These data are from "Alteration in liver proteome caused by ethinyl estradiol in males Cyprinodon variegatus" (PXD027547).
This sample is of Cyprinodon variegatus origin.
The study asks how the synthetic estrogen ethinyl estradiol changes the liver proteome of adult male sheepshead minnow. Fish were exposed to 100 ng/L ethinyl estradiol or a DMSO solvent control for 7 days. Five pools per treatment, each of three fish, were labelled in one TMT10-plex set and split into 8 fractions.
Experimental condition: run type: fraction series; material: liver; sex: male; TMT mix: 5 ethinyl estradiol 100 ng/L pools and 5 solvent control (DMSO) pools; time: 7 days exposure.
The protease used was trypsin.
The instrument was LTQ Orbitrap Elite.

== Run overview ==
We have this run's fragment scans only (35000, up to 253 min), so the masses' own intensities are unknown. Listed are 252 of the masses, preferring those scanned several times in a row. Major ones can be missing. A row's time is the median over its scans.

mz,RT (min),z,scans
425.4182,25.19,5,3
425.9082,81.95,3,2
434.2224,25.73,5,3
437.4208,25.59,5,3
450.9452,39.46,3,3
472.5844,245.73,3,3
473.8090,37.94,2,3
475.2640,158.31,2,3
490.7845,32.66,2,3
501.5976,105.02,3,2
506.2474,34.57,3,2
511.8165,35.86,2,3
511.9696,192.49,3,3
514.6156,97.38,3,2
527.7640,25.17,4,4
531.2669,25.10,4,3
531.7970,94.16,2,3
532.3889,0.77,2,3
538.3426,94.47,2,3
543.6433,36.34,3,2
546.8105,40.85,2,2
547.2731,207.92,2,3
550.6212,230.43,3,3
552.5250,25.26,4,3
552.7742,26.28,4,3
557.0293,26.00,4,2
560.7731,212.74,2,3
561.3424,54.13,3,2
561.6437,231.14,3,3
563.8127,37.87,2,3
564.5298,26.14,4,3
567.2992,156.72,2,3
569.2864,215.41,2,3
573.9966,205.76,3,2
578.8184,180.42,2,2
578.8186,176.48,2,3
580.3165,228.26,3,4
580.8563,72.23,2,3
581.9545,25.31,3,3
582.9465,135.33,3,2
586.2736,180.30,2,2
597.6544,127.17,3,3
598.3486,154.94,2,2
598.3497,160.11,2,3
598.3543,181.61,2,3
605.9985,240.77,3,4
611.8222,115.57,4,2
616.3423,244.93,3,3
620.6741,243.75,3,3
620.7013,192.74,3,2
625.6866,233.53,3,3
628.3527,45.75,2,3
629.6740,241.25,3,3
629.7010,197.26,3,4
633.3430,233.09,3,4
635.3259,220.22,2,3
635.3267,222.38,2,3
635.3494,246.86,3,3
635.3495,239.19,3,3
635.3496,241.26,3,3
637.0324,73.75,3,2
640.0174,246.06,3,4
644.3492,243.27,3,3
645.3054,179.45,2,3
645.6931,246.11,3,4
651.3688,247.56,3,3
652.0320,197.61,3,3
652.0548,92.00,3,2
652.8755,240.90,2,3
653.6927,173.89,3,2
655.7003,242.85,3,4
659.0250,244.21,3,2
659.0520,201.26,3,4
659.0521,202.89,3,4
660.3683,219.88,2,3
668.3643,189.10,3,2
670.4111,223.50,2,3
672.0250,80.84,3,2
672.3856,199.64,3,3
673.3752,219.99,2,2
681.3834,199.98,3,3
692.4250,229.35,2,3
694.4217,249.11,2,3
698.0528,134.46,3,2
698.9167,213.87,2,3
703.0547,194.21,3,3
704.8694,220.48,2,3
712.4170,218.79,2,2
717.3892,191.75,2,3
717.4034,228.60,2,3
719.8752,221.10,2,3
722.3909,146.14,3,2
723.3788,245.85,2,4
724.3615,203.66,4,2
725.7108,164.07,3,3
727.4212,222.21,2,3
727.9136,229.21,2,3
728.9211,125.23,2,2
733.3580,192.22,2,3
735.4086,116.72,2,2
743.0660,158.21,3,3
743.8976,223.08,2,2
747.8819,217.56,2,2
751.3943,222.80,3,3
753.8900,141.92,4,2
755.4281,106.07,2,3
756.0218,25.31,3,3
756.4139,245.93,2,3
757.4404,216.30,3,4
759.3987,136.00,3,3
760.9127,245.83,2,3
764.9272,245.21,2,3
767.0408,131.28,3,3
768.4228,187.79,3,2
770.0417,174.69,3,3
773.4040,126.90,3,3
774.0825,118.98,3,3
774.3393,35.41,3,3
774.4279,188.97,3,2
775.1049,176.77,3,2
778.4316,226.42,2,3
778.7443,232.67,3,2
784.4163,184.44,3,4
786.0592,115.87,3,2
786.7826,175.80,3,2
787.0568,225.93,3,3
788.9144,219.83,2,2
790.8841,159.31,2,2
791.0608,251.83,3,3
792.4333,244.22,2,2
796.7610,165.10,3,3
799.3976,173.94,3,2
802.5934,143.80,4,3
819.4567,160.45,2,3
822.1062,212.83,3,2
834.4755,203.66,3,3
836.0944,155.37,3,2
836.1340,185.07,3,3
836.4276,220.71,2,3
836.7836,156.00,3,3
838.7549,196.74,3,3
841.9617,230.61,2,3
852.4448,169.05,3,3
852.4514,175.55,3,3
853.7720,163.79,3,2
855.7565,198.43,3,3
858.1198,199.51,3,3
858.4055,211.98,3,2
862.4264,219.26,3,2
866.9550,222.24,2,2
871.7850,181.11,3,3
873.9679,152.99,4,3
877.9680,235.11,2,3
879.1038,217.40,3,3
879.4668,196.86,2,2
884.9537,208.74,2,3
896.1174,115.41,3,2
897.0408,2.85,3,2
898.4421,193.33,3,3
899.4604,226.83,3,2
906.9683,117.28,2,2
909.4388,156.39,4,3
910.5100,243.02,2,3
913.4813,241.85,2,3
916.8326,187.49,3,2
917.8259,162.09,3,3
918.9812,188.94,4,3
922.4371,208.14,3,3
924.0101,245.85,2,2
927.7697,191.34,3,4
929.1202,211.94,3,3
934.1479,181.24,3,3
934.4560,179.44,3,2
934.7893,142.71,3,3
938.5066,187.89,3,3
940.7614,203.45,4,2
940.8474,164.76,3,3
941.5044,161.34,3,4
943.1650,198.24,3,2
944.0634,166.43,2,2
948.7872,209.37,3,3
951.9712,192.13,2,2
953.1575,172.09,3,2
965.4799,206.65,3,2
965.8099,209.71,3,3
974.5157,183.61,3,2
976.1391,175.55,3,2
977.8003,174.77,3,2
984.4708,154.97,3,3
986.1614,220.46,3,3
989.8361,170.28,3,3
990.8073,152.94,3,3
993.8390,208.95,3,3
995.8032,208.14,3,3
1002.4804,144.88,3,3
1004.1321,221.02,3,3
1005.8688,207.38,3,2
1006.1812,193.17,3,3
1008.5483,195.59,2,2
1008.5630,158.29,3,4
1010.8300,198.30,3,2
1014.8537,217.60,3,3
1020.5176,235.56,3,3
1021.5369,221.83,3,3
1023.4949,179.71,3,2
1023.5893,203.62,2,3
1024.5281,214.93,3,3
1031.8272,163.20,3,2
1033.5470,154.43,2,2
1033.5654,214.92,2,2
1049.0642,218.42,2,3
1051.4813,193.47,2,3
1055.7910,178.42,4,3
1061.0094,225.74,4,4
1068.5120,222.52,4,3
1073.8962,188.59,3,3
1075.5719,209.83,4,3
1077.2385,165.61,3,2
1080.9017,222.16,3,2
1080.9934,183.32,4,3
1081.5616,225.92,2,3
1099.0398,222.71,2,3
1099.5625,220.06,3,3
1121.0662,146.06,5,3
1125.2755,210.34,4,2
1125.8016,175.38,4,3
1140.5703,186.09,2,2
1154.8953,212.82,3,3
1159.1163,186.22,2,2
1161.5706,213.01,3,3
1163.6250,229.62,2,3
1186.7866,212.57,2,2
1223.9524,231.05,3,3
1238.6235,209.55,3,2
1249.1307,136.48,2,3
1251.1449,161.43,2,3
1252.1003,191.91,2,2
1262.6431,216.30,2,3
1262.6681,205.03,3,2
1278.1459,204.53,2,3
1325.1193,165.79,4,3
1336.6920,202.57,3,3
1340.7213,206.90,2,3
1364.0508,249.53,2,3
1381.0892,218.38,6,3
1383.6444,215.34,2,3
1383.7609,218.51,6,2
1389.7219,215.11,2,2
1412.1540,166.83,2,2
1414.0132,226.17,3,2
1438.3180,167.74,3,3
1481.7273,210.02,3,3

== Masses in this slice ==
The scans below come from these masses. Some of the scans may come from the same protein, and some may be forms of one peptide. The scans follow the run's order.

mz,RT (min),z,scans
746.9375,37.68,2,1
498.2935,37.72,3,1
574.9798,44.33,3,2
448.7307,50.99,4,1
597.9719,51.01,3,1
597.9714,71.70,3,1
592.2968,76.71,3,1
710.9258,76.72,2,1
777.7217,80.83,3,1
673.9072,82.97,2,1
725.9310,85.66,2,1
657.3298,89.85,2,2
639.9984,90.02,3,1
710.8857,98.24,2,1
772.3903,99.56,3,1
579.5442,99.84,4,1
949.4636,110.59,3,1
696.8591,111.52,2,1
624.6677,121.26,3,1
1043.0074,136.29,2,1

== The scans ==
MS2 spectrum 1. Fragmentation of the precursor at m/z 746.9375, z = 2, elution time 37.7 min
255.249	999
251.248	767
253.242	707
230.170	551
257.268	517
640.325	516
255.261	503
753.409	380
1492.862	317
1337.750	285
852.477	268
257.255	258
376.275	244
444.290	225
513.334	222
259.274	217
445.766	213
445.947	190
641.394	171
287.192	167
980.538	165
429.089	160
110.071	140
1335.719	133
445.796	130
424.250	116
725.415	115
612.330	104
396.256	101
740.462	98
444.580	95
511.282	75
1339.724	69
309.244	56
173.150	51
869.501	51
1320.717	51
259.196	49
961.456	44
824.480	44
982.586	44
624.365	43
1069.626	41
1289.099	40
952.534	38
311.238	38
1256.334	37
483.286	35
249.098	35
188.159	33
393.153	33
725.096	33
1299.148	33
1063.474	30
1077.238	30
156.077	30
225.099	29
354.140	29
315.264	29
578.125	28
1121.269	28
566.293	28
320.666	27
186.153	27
Ranked matches:
1) [TMT6plex]-GHSELVQHK[TMT6plex], very high, 99%
Protein: Betaine--homocysteine S-methyltransferase 1-like (A0A3Q2CUE2)
Fragment assignments: 110.07 immonium H | 230.17 tag ion | 259.20 a1 | 287.19 b1 | 320.67 b4(2+) | 354.14 int HSE | 376.28 y1 | 396.26 a2 | 424.25 b2 | 483.29 a3 | 511.28 b3 | 513.33 y2 | 612.33 a4 | 624.37 y3-17 | 640.33 b4 | 641.39 y3 | 725.42 a5 | 740.46 y4 | 753.41 b5 | 824.48 a6 | 852.48 b6 | 952.53 a7 | 980.54 b7 | 982.59 y6 | 1069.63 y7 | 1492.86 precursor

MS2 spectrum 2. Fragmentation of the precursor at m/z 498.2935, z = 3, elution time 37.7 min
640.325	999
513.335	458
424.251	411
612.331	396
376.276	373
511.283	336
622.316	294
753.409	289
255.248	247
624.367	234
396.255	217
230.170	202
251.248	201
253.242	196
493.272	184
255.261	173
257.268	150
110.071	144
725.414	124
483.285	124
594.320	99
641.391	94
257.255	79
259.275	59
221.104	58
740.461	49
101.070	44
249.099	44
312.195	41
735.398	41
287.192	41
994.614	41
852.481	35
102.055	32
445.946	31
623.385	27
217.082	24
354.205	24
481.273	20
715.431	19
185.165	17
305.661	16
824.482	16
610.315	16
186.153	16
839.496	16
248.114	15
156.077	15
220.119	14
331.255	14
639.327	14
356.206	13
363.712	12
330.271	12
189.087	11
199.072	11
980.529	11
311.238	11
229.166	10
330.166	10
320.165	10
The same neutral mass as scan 1, in a different charge state and at about the same time. The peaks in common include scan 1's b4, b5, b6, b7, y1, y2, y3 and y4.
Ranked matches:
1) [TMT6plex]-GHSELVQHK[TMT6plex], very high, 99%
Protein: Betaine--homocysteine S-methyltransferase 1-like (A0A3Q2CUE2)
Fragment assignments: 101.07 immonium Q | 102.06 immonium E | 110.07 immonium H | 189.09 int SE-28 | 199.07 int SE-18 | 217.08 int SE | 230.17 tag ion | 287.19 b1 | 330.17 int SEL | 376.28 y1 | 396.26 a2 | 424.25 b2 | 483.29 a3 | 493.27 b3-18 | 511.28 b3 | 513.34 y2 | 612.33 a4 | 622.32 b4-18 | 623.39 y3-18 | 624.37 y3-17 | 640.33 b4 | 641.39 y3 | 725.41 a5 | 735.40 b5-18 | 740.46 y4 | 753.41 b5 | 824.48 a6 | 852.48 b6 | 980.53 b7

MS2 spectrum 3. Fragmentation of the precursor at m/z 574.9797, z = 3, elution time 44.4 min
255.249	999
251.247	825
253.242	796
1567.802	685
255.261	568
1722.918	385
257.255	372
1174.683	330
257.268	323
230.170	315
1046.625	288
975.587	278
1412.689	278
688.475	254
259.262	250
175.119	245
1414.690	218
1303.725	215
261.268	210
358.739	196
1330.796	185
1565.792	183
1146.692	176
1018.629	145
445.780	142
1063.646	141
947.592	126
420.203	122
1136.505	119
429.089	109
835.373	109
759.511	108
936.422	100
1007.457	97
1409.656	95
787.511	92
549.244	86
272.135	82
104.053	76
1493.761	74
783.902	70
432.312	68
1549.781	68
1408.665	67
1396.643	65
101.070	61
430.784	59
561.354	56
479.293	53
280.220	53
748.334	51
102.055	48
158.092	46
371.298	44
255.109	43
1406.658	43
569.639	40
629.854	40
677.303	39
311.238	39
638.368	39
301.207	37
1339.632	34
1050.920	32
Ranked matches:
1) [TMT6plex]-K[TMT6plex]EATSAQEMNR, very high, 99%
Protein: Betaine--homocysteine S-methyltransferase 1-like (A0A3Q2CUE2)
Fragment assignments: 101.07 immonium Q | 102.06 immonium E | 104.05 immonium M | 158.09 y1-17 | 175.12 y1 | 230.17 tag ion | 272.14 y2-17 | 358.74 b2(2+) | 420.20 y3 | 479.29 b5-18(2+) | 549.24 y4 | 677.30 y5 | 688.48 a2 | 748.33 y6 | 759.51 a3 | 787.51 b3 | 835.37 y7 | 936.42 y8 | 947.59 a5 | 975.59 b5 | 1007.46 y9 | 1018.63 a6 | 1046.63 b6 | 1136.51 y10 | 1146.69 a7 | 1174.68 b7 | 1303.73 b8 | 1722.92 precursor

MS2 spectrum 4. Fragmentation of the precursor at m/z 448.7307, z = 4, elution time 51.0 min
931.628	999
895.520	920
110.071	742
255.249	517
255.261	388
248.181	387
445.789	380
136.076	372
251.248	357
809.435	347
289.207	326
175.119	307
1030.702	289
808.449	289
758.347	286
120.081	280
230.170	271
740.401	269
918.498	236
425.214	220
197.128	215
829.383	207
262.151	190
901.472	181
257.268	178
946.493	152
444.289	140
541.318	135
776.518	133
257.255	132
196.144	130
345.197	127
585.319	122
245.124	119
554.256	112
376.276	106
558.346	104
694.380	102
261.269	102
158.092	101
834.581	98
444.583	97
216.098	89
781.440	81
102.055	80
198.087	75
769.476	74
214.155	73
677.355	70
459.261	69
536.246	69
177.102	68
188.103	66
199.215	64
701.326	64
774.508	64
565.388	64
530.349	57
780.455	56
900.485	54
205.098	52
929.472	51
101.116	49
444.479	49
Ranked matches:
1) [TMT6plex]-QLSPGNHAGFEYSR, very high, 99%
Protein: Cystathionine gamma-lyase (A0A3Q2CUV2)
Fragment assignments: 102.06 immonium E | 110.07 immonium H | 120.08 immonium F | 136.08 immonium Y | 158.09 y1-17 | 175.12 y1 | 230.17 tag ion | 245.12 y2-17 | 262.15 y2 | 425.21 y3 | 530.35 a3 | 536.25 y4-18 | 541.32 b3-17 | 554.26 y4 | 558.35 b3 | 701.33 y5 | 758.35 y6 | 808.45 b6-18 | 809.44 b6-17 | 829.38 y7 | 946.49 b7-17

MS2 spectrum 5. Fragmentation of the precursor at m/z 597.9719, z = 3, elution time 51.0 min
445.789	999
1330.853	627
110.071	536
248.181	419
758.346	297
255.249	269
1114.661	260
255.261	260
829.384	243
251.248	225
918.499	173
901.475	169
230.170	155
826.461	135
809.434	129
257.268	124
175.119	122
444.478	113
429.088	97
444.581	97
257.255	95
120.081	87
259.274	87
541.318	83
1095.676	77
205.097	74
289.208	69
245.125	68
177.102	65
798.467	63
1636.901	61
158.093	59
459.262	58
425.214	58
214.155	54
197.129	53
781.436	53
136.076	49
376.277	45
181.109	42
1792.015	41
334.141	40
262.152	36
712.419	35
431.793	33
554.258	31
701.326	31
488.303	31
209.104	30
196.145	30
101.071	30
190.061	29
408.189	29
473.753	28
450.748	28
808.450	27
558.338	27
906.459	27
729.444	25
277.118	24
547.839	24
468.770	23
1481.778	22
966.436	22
Same neutral mass as scan 4, at another charge and at about the same time. Recurring here: that scan's y1, y2, y3, y4, y5, y6 and y7.
Ranked matches:
1) [TMT6plex]-QLSPGNHAGFEYSR, very high, 99%
Protein: Cystathionine gamma-lyase (A0A3Q2CUV2)
Fragment assignments: 101.07 immonium Q | 110.07 immonium H | 120.08 immonium F | 136.08 immonium Y | 158.09 y1-17 | 175.12 y1 | 230.17 tag ion | 245.13 y2-17 | 262.15 y2 | 334.14 int GFE | 408.19 y3-17 | 425.21 y3 | 473.75 b7-17(2+) | 541.32 b3-17 | 554.26 y4 | 701.33 y5 | 712.42 b5 | 758.35 y6 | 798.47 a6 | 808.45 b6-18 | 809.43 b6-17 | 826.46 b6 | 829.38 y7 | 966.44 y8

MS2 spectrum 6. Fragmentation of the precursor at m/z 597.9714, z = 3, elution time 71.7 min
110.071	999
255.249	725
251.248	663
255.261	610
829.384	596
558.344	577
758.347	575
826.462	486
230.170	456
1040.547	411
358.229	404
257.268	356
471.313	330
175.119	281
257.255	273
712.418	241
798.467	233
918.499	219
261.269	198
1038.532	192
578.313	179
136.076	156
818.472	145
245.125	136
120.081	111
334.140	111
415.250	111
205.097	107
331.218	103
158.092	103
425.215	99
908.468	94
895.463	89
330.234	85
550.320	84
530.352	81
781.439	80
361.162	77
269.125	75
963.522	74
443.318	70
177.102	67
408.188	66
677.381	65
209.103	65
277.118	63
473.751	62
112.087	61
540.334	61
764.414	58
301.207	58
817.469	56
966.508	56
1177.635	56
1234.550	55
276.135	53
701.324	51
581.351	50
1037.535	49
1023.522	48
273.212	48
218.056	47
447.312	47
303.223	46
Same neutral mass as scan 4, in a different charge state, but 21 min later. The peaks in common include scan 4's b3, y1, y3, y5, y6 and y7.
Ranked matches:
1) [TMT6plex]-QLSPGNHAGFEYSR, very high, 99%
Protein: Cystathionine gamma-lyase (A0A3Q2CUV2)
Fragment assignments: 110.07 immonium H | 112.09 immonium R-17 | 120.08 immonium F | 136.08 immonium Y | 158.09 y1-17 | 175.12 y1 | 177.10 int GF-28 | 205.10 int GF | 209.10 int HA | 230.17 tag ion | 245.13 y2-17 | 269.13 int PGN | 276.14 int AGF | 277.12 int FE | 330.23 a1 | 334.14 int GFE | 358.23 b1 | 408.19 y3-17 | 425.22 y3 | 443.32 a2 | 471.31 b2 | 473.75 b7-17(2+) | 530.35 a3 | 540.33 b3-18 | 558.34 b3 | 701.32 y5 | 712.42 b5 | 758.35 y6 | 798.47 a6 | 826.46 b6 | 829.38 y7 | 963.52 b7 | 1234.55 y11
Further peaks fit a co-eluting peptide: [TMT6plex]-ANYVSSGLR/2 at m/z 598.34, with 415.25 b2 | 578.31 b3 | 677.38 b4 | 764.41 b5 | 895.46 y8 | 908.47 b7

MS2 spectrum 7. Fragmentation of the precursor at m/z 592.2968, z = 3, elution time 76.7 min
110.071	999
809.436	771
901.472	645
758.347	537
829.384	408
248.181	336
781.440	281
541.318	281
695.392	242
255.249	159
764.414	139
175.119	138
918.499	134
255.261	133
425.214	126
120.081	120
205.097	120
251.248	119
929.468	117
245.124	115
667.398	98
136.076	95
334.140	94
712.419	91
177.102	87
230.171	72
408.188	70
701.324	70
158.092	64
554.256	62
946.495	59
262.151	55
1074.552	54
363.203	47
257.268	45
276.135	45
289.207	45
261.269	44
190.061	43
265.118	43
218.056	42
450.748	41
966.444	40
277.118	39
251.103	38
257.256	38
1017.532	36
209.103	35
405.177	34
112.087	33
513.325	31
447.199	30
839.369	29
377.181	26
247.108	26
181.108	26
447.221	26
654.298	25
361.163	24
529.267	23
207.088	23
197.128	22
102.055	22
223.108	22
Against scan 6, the neutral mass is about 17.02 Da lighter. Recurring here: scan 6's y1, y3, y5, y6 and y7. Shifted by that mass: that scan's b3 to 541.32, b5 to 695.39, b6 to 809.44, b7 to 946.50.
Ranked matches:
1) [TMT6plex]-Q[Ammonia-loss]LSPGNHAGFEYSR, low, 50%
2) [TMT6plex]-QLSPGN[Ammonia-loss]HAGFEYSR, very low, 20%
Localization is not certain.
Protein: Cystathionine gamma-lyase (A0A3Q2CUV2), if the peptide is right
Fragment assignments, taking the likeliest candidate: 102.06 immonium E | 110.07 immonium H | 112.09 immonium R-17 | 120.08 immonium F | 136.08 immonium Y | 158.09 y1-17 | 175.12 y1 | 177.10 int GF-28 | 181.11 int HA-28 | 205.10 int GF | 209.10 int HA | 223.11 int YS-28 | 230.17 tag ion | 245.12 y2-17 | 251.10 int YS | 262.15 y2 | 276.14 int AGF | 277.12 int FE | 334.14 int GFE | 405.18 int AGFE | 408.19 y3-17 | 425.21 y3 | 513.33 a3 | 529.27 b9-17(2+) | 541.32 b3 | 554.26 y4 | 667.40 a5 | 695.39 b5 | 701.32 y5 | 758.35 y6 | 781.44 a6 | 809.44 b6 | 829.38 y7 | 918.50 a7 | 929.47 b7-17 | 946.50 b7 | 966.44 y8 | 1017.53 b8 | 1074.55 b9

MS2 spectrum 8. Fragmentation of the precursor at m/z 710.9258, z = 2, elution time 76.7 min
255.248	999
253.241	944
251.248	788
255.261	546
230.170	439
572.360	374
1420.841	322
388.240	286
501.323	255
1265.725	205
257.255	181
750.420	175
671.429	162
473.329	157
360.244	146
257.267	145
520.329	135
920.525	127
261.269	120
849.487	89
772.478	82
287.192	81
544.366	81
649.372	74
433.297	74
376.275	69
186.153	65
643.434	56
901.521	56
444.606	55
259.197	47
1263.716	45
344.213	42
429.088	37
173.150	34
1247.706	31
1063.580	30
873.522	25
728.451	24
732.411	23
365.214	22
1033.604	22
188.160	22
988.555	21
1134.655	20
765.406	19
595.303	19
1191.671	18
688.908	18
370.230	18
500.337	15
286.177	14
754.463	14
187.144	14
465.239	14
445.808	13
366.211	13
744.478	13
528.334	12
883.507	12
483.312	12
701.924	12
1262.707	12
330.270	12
Ranked matches:
1) [TMT6plex]-GTIAVTESGK[TMT6plex], very high, 99%
Protein: Plasminogen (A0A3Q2D697)
Fragment assignments: 230.17 tag ion | 259.20 a1 | 286.18 int TIA | 287.19 b1 | 360.24 a2 | 370.23 b2-18 | 376.28 y1 | 388.24 b2 | 433.30 y2 | 473.33 a3 | 483.31 b3-18 | 501.32 b3 | 520.33 y3 | 544.37 a4 | 572.36 b4 | 643.43 a5 | 649.37 y4 | 671.43 b5 | 701.92 precursor-18(2+) | 732.41 y5-18 | 744.48 a6 | 750.42 y5 | 754.46 b6-18 | 772.48 b6 | 849.49 y6 | 873.52 a7 | 883.51 b7-18 | 901.52 b7 | 920.53 y7 | 988.56 b8 | 1033.60 y8 | 1134.66 y9 | 1420.84 precursor

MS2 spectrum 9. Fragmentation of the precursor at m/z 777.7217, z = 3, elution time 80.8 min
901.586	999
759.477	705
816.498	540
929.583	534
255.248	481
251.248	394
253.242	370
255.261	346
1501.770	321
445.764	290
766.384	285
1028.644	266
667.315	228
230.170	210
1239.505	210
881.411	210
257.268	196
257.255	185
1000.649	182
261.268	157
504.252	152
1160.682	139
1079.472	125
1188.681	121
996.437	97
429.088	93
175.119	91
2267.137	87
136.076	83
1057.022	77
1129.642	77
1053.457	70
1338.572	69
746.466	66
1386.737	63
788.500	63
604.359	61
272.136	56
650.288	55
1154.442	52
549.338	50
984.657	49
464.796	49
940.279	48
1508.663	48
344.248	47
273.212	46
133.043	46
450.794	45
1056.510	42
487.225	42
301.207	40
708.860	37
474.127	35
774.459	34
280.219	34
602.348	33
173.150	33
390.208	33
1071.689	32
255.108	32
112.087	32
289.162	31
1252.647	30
Ranked matches:
1) [TMT6plex]-K[TMT6plex]GDGIVC[Carbamidomethyl]M[Oxidation]DDVYGGTNR, very high, 99%
Protein: Cystathionine gamma-lyase (A0A3Q2CUV2)
Fragment assignments: 112.09 immonium R-17 | 133.04 immonium C(cam) | 136.08 immonium Y | 175.12 y1 | 230.17 tag ion | 272.14 y2-17 | 289.16 y2 | 390.21 y3 | 487.23 y5-17 | 504.25 y5 | 650.29 y6-17 | 667.32 y6 | 759.48 b3 | 766.38 y7 | 788.50 a4 | 816.50 b4 | 881.41 y8 | 901.59 a5 | 929.58 b5 | 996.44 y9 | 1000.65 a6 | 1028.64 b6 | 1079.47 y10-64 | 1160.68 a7 | 1188.68 b7 | 1239.51 y11-64 | 1338.57 y12-64 | 1386.74 b9-64 | 1501.77 b10-64

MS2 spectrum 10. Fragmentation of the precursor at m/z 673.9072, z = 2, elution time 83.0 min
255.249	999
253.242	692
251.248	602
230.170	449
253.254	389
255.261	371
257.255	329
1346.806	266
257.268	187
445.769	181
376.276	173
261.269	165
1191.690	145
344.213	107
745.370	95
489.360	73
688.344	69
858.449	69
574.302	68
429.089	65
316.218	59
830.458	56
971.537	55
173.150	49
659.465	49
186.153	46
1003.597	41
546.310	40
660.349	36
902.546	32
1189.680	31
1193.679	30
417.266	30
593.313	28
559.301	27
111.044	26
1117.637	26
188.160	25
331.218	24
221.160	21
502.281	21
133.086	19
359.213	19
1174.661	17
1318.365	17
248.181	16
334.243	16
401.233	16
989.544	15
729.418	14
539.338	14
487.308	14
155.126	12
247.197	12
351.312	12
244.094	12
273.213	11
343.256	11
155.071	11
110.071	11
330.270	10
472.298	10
Ranked matches:
1) [TMT6plex]-NTGGEGLLK[TMT6plex], high, 90%
Protein: Plasminogen (A0A3Q2D697)
Fragment assignments: 230.17 tag ion | 316.22 a1 | 344.21 b1 | 376.28 y1 | 417.27 a2 | 489.36 y2 | 502.28 b3 | 559.30 b4 | 659.47 y4 | 660.35 a5 | 688.34 b5 | 745.37 b6 | 830.46 a7 | 858.45 b7 | 902.55 y7 | 971.54 b8 | 1003.60 y8 | 1346.81 precursor

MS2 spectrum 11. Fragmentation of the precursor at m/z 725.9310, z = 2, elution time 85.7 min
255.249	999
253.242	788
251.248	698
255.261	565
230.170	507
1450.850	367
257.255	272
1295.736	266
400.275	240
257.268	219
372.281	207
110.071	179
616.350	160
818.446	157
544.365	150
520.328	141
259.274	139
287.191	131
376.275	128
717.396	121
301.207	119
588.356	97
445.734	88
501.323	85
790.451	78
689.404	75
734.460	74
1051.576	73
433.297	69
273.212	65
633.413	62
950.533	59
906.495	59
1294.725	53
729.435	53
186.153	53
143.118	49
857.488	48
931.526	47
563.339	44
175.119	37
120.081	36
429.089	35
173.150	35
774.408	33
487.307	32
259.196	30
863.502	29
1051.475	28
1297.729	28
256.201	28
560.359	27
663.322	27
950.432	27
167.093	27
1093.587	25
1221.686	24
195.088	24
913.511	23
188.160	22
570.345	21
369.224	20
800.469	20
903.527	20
Ranked matches:
1) [TMT6plex]-GITSETISGK[TMT6plex], very high, 99%
Protein: Plasminogen (A0A3Q2D697)
Fragment assignments: 230.17 tag ion | 259.20 a1 | 287.19 b1 | 372.28 a2 | 376.28 y1 | 400.28 b2 | 433.30 y2 | 501.32 b3 | 520.33 y3 | 560.36 a4 | 570.35 b4-18 | 588.36 b4 | 633.41 y4 | 689.40 a5 | 717.40 b5 | 734.46 y5 | 790.45 a6 | 818.45 b6 | 863.50 y6 | 903.53 a7 | 913.51 b7-18 | 931.53 b7 | 950.53 y7 | 1051.58 y8 | 1450.85 precursor

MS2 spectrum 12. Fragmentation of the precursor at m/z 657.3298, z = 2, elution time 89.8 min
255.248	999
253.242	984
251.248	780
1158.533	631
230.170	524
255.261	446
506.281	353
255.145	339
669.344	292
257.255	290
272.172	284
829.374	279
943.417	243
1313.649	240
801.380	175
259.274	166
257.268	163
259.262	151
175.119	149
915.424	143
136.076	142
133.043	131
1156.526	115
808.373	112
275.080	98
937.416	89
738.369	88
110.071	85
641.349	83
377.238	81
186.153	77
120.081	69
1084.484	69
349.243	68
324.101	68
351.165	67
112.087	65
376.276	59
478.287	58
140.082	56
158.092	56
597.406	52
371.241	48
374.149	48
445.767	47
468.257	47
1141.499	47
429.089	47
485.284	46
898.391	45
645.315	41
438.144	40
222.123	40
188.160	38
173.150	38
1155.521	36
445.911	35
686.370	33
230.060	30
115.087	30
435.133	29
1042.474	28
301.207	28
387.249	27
Ranked matches:
1) [TMT6plex]-FEYC[Carbamidomethyl]NVPR, very high, 99%
Protein: Plasminogen (A0A3Q2D697)
Fragment assignments: 112.09 immonium R-17 | 120.08 immonium F | 133.04 immonium C(cam) | 136.08 immonium Y | 158.09 y1-17 | 175.12 y1 | 230.17 tag ion | 255.15 y2-17 | 272.17 y2 | 349.24 a1 | 371.24 y3 | 374.15 int C[Carbamidomethyl]NV | 377.24 b1 | 438.14 int YC[Carbamidomethyl]N | 468.26 y4-17 | 478.29 a2 | 485.28 y4 | 506.28 b2 | 641.35 a3 | 645.32 y5 | 669.34 b3 | 801.38 a4 | 808.37 y6 | 829.37 b4 | 915.42 a5 | 937.42 y7 | 943.42 b5 | 1313.65 precursor

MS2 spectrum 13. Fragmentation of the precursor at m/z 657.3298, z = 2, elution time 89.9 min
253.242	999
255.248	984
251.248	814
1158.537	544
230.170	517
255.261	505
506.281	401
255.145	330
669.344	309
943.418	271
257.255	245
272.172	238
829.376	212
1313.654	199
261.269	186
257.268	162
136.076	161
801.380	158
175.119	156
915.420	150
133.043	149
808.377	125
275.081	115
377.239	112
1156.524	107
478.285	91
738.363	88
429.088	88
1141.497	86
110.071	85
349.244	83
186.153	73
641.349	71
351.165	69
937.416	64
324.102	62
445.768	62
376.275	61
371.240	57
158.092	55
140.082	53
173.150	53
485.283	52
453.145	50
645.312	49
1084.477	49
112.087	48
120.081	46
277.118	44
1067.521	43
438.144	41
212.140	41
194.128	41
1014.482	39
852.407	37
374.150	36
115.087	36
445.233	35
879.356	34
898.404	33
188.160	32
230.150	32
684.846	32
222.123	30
The same precursor as scan 12 and at about the same time. Shared peaks include that scan's b5, y1, y2, y3, y4, y5, y6 and y7.
Ranked matches:
1) [TMT6plex]-FEYC[Carbamidomethyl]NVPR, very high, 99%
Protein: Plasminogen (A0A3Q2D697)
Fragment assignments: 112.09 immonium R-17 | 120.08 immonium F | 133.04 immonium C(cam) | 136.08 immonium Y | 158.09 y1-17 | 175.12 y1 | 230.17 tag ion | 255.15 y2-17 | 272.17 y2 | 349.24 a1 | 371.24 y3 | 374.15 int C[Carbamidomethyl]NV | 377.24 b1 | 438.14 int YC[Carbamidomethyl]N | 453.15 int EYC[Carbamidomethyl] | 478.29 a2 | 485.28 y4 | 506.28 b2 | 641.35 a3 | 645.31 y5 | 669.34 b3 | 801.38 a4 | 808.38 y6 | 829.38 b4 | 915.42 a5 | 937.42 y7 | 943.42 b5 | 1313.65 precursor

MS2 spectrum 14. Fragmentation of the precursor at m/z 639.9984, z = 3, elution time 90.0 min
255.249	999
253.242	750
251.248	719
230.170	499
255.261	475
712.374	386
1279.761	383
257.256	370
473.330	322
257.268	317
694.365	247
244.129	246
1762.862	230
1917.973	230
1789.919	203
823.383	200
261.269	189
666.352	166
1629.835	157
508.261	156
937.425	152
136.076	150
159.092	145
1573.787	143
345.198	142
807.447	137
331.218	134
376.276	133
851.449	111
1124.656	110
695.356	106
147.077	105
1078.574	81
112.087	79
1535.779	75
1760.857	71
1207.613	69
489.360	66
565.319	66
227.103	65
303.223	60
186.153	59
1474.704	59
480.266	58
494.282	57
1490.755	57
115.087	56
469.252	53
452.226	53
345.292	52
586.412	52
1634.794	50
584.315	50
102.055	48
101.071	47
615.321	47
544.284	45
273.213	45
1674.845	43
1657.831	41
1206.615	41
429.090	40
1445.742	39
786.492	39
Ranked matches:
1) [TMT6plex]-DYWENIRPASGRPQ, very high, 99%
Protein: Betaine--homocysteine S-methyltransferase 1-like (A0A3Q2CUE2)
Fragment assignments: 101.07 immonium Q | 102.06 immonium E | 112.09 immonium R-17 | 136.08 immonium Y | 147.08 y1 | 159.09 immonium W | 227.10 y2-17 | 230.17 tag ion | 244.13 y2 | 345.20 b1 | 469.25 int PASGR | 480.27 a2 | 508.26 b2 | 544.28 y5 | 615.32 y6 | 666.35 a3 | 694.37 y7-18 | 712.37 y7 | 823.38 b4 | 851.45 y8-17 | 937.43 b5 | 1078.57 y10-17 | 1206.62 b7 | 1207.61 y11-17 | 1573.79 y13 | 1657.83 b12-17 | 1674.85 b12 | 1917.97 precursor

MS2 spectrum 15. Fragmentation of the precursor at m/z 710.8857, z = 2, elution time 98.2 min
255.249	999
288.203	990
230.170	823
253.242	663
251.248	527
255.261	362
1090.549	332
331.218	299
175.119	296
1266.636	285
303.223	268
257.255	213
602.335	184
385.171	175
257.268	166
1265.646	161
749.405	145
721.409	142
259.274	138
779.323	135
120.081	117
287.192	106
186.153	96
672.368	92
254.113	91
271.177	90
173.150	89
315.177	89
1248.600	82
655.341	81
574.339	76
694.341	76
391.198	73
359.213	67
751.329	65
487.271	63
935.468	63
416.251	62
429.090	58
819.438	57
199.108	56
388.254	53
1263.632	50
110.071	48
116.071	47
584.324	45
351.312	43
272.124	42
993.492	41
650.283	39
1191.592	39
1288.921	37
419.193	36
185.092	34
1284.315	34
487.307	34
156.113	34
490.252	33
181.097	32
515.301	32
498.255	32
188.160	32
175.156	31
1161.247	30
Ranked matches:
1) [TMT6plex]-TPSSFPTADLR, very high, 99%
Protein: Plasminogen (A0A3Q2D697)
Fragment assignments: 120.08 immonium F | 175.12 y1 | 230.17 tag ion | 254.11 int PSS-18 | 271.18 y2-17 | 272.12 int PSS | 288.20 y2 | 303.22 a1 | 331.22 b1 | 385.17 int PTAD | 419.19 int PSSF | 487.31 a3 | 498.26 int PTADL | 515.30 b3 | 574.34 a4 | 584.32 b4-18 | 602.34 b4 | 655.34 y6-17 | 672.37 y6 | 721.41 a5 | 749.41 b5 | 819.44 y7 | 993.49 y9 | 1090.55 y10

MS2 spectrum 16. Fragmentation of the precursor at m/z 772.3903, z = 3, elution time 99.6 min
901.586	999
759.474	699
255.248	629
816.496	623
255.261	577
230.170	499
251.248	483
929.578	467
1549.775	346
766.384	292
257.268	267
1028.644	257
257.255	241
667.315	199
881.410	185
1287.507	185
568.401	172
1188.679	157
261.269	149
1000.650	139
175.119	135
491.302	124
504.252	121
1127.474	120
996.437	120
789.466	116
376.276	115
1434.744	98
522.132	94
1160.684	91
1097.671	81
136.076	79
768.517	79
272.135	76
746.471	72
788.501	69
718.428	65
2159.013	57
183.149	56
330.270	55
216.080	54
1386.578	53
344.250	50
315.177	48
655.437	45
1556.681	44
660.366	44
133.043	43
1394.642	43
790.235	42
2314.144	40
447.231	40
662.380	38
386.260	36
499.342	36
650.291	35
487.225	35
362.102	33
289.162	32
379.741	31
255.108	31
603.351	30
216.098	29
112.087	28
Against scan 9, the neutral mass is about 15.99 Da lighter. The peaks in common include that scan's b7, y1, y2, y5, y6, y7, y8 and y9.
Ranked matches:
1) [TMT6plex]-K[TMT6plex]GDGIVC[Carbamidomethyl]MDDVYGGTNR, very high, 99%
Protein: Cystathionine gamma-lyase (A0A3Q2CUV2)
Fragment assignments: 112.09 immonium R-17 | 133.04 immonium C(cam) | 136.08 immonium Y | 175.12 y1 | 216.10 int TN | 230.17 tag ion | 272.14 y2-17 | 289.16 y2 | 362.10 int MDD | 447.23 y4 | 487.23 y5-17 | 504.25 y5 | 522.13 int C[Carbamidomethyl]MDD | 650.29 y6-17 | 660.37 b8(2+) | 667.32 y6 | 759.47 b3 | 766.38 y7 | 788.50 a4 | 816.50 b4 | 881.41 y8 | 901.59 a5 | 929.58 b5 | 996.44 y9 | 1000.65 a6 | 1028.64 b6 | 1127.47 y10 | 1160.68 a7 | 1188.68 b7 | 1287.51 y11 | 1386.58 y12 | 1434.74 b9 | 1549.78 b10 | 1556.68 y14

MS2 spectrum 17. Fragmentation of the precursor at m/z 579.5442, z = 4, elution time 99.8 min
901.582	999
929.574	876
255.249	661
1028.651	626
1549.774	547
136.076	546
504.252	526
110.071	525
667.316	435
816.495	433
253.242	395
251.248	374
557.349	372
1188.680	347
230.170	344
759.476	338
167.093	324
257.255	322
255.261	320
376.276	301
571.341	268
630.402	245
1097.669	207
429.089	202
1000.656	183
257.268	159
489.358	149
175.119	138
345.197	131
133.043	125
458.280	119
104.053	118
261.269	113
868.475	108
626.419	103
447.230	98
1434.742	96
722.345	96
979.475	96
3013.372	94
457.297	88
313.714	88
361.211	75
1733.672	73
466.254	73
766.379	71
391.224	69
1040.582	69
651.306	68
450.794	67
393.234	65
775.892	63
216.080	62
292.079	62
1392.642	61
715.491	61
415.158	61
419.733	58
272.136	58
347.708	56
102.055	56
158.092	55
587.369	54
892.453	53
The same neutral mass as scan 16, at another charge and at about the same time. Recurring here: scan 16's b7, b9, b10, y1, y4, y5, y6 and y7.
Ranked matches:
1) [TMT6plex]-K[TMT6plex]GDGIVC[Carbamidomethyl]MDDVYGGTNR, very high, 99%
Protein: Cystathionine gamma-lyase (A0A3Q2CUV2)
Fragment assignments: 104.05 immonium M | 133.04 immonium C(cam) | 136.08 immonium Y | 158.09 y1-17 | 175.12 y1 | 230.17 tag ion | 272.14 y2-17 | 447.23 y4 | 504.25 y5 | 667.32 y6 | 759.48 b3 | 766.38 y7 | 816.50 b4 | 901.58 a5 | 929.57 b5 | 1000.66 a6 | 1028.65 b6 | 1188.68 b7 | 1434.74 b9 | 1549.77 b10

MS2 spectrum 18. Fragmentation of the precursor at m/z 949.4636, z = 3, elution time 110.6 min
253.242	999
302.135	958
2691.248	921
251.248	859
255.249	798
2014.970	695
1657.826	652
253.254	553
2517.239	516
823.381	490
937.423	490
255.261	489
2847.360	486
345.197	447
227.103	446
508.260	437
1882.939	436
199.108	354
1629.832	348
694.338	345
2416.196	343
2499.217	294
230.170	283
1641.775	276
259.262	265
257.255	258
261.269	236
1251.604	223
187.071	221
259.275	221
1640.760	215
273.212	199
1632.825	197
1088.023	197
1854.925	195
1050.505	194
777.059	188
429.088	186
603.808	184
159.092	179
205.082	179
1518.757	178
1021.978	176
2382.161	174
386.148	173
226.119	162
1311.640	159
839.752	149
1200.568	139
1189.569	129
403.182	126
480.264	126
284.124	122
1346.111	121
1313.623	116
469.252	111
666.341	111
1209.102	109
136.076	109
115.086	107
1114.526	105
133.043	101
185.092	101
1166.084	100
Compared with scan 14, the neutral mass is about 928.40 Da heavier. The peaks in common include that scan's b1, b2, b4 and b5. Moved by the same mass: that scan's y7 to 1640.76 (y16 here).
Ranked matches:
1) [TMT6plex]-DYWENIRPASGRPQC[Carbamidomethyl]PSLSTPEG, very high, 99%
Protein: Betaine--homocysteine S-methyltransferase 1-like (A0A3Q2CUE2)
Fragment assignments: 133.04 immonium C(cam) | 136.08 immonium Y | 159.09 immonium W | 187.07 y2-18 | 205.08 y2 | 230.17 tag ion | 284.12 y3-18 | 302.14 y3 | 345.20 b1 | 386.15 int PQC[Carbamidomethyl] | 403.18 y4 | 469.25 int PASGR | 480.26 a2 | 508.26 b2 | 603.81 b7(2+) | 666.34 a3 | 694.34 b3 | 823.38 b4 | 937.42 b5 | 1050.51 b6 | 1251.60 y22(2+) | 1518.76 b11 | 1640.76 y16 | 1641.78 y16 M+1 | 1657.83 b12-17 | 1882.94 b14-17

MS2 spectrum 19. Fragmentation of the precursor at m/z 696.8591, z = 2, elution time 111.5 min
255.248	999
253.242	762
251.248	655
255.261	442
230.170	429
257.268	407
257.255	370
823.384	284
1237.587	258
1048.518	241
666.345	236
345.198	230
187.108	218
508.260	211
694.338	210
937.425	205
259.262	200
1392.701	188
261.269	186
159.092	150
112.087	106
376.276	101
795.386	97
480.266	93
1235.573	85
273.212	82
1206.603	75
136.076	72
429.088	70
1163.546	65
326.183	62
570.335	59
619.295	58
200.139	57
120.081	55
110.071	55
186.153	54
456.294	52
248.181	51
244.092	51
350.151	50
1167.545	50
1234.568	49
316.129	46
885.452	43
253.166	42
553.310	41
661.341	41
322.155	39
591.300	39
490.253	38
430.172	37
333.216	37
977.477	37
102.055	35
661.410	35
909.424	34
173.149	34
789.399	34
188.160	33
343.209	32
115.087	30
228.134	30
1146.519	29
Relative to scan 14, this peptide measures about 525.27 Da lighter. Shared peaks include that scan's b1, b2, b4, b5 and b7. Shifted by that mass: scan 14's y7 to 187.11 (y2 here), y13 to 1048.52 (y8 here).
Ranked matches:
1) [TMT6plex]-DYWENIRPA, very high, 99%
Protein: Betaine--homocysteine S-methyltransferase 1-like (A0A3Q2CUE2)
Fragment assignments: 102.06 immonium E | 112.09 immonium R-17 | 136.08 immonium Y | 159.09 immonium W | 187.11 y2 | 230.17 tag ion | 326.18 y3-17 | 343.21 y3 | 345.20 b1 | 430.17 int WEN | 456.29 y4 | 480.27 a2 | 490.25 b2-18 | 508.26 b2 | 553.31 y5-17 | 570.34 y5 | 666.35 a3 | 694.34 b3 | 795.39 a4 | 823.38 b4 | 885.45 y7 | 909.42 a5 | 937.43 b5 | 1048.52 y8 | 1206.60 b7

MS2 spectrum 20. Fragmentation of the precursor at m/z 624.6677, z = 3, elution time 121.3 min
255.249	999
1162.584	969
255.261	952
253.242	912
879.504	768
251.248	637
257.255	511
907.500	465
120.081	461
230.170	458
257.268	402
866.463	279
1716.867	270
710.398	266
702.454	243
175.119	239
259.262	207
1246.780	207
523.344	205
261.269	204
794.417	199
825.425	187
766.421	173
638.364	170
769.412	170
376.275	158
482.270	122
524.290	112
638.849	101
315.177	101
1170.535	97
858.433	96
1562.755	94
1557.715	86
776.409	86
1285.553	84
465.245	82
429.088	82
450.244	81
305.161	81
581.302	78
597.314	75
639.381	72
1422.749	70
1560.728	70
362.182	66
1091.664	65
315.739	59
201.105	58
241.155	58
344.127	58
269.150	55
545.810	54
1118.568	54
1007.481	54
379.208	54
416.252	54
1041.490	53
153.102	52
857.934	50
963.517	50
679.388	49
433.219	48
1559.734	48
Ranked matches:
1) [TMT6plex]-K[TMT6plex]DETDDLFAGFR, very high, 99%
Protein: Cystathionine gamma-lyase (A0A3Q2CUV2)
Fragment assignments: 120.08 immonium F | 175.12 y1 | 230.17 tag ion | 305.16 y2-17 | 362.18 y3-17 | 379.21 y3 | 416.25 b3(2+) | 433.22 y4-17 | 450.24 y4 | 524.29 b5(2+) | 597.31 y5 | 702.45 b2 | 710.40 y6 | 825.43 y7 | 1041.49 y9 | 1170.54 y10 | 1422.75 b8

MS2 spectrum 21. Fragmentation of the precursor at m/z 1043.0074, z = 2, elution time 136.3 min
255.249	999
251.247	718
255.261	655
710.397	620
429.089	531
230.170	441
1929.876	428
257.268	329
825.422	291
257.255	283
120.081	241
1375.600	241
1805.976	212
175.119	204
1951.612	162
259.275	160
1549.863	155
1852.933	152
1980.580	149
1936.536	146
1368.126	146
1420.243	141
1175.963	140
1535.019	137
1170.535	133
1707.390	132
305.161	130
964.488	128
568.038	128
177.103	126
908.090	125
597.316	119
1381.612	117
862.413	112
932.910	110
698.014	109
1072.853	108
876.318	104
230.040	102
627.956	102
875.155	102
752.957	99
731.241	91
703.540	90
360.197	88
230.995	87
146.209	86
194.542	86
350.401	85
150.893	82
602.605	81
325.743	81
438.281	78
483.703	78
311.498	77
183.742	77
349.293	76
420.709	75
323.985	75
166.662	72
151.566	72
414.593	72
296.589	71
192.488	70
Against scan 20, the neutral mass is about 213.02 Da heavier. Recurring here: scan 20's y1, y5, y6, y7 and y10.
Ranked matches:
1) [Acetyl]-AQSNK[TMT6plex]DETDDLFAGFR, high, 90%
Protein: Cystathionine gamma-lyase (A0A3Q2CUV2)
Fragment assignments: 120.08 immonium F | 175.12 y1 | 230.17 tag ion | 305.16 y2-17 | 597.32 y5 | 710.40 y6 | 825.42 y7 | 1170.54 y10 | 1375.60 b10

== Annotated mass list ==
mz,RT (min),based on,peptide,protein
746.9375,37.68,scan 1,[TMT6plex]-GHSELVQHK[TMT6plex],Betaine--homocysteine S-methyltransferase 1-like (A0A3Q2CUE2)
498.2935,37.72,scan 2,[TMT6plex]-GHSELVQHK[TMT6plex],Betaine--homocysteine S-methyltransferase 1-like (A0A3Q2CUE2)
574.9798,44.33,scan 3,[TMT6plex]-K[TMT6plex]EATSAQEMNR,Betaine--homocysteine S-methyltransferase 1-like (A0A3Q2CUE2)
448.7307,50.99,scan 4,[TMT6plex]-QLSPGNHAGFEYSR,Cystathionine gamma-lyase (A0A3Q2CUV2)
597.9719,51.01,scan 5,[TMT6plex]-QLSPGNHAGFEYSR,Cystathionine gamma-lyase (A0A3Q2CUV2)
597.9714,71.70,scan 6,[TMT6plex]-QLSPGNHAGFEYSR,Cystathionine gamma-lyase (A0A3Q2CUV2)
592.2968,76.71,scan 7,[TMT6plex]-Q[Ammonia-loss]LSPGNHAGFEYSR (uncertain),"Cystathionine gamma-lyase (A0A3Q2CUV2), if the peptide is right"
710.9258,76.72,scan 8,[TMT6plex]-GTIAVTESGK[TMT6plex],Plasminogen (A0A3Q2D697)
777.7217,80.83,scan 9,[TMT6plex]-K[TMT6plex]GDGIVC[Carbamidomethyl]M[Oxidation]DDVYGGTNR,Cystathionine gamma-lyase (A0A3Q2CUV2)
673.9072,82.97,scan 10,[TMT6plex]-NTGGEGLLK[TMT6plex],Plasminogen (A0A3Q2D697)
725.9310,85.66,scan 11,[TMT6plex]-GITSETISGK[TMT6plex],Plasminogen (A0A3Q2D697)
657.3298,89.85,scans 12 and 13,[TMT6plex]-FEYC[Carbamidomethyl]NVPR,Plasminogen (A0A3Q2D697)
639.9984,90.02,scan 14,[TMT6plex]-DYWENIRPASGRPQ,Betaine--homocysteine S-methyltransferase 1-like (A0A3Q2CUE2)
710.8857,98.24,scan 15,[TMT6plex]-TPSSFPTADLR,Plasminogen (A0A3Q2D697)
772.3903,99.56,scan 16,[TMT6plex]-K[TMT6plex]GDGIVC[Carbamidomethyl]MDDVYGGTNR,Cystathionine gamma-lyase (A0A3Q2CUV2)
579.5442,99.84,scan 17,[TMT6plex]-K[TMT6plex]GDGIVC[Carbamidomethyl]MDDVYGGTNR,Cystathionine gamma-lyase (A0A3Q2CUV2)
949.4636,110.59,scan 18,[TMT6plex]-DYWENIRPASGRPQC[Carbamidomethyl]PSLSTPEG,Betaine--homocysteine S-methyltransferase 1-like (A0A3Q2CUE2)
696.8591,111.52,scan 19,[TMT6plex]-DYWENIRPA,Betaine--homocysteine S-methyltransferase 1-like (A0A3Q2CUE2)
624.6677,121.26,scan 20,[TMT6plex]-K[TMT6plex]DETDDLFAGFR,Cystathionine gamma-lyase (A0A3Q2CUV2)
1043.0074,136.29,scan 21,[Acetyl]-AQSNK[TMT6plex]DETDDLFAGFR,Cystathionine gamma-lyase (A0A3Q2CUV2)

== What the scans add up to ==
- Scans 1, 2, 3, 14, 18 and 19: 5 peptides of Betaine--homocysteine S-methyltransferase 1-like (A0A3Q2CUE2). These scans cover residues 343-365 and 371-389 of its 401 residues.
- Scans 4, 5, 6, 9, 16, 17, 20 and 21: 4 peptides of Cystathionine gamma-lyase (A0A3Q2CUV2). These scans cover residues 2-17, 54-67 and 108-124 of its 408 residues. Scan 7 may belong here too.
- Scans 8, 10, 11, 12, 13 and 15: 5 peptides of Plasminogen (A0A3Q2D697). These scans cover residues 285-294, 344-351, 380-389, 405-415 and 698-706 of its 799 residues.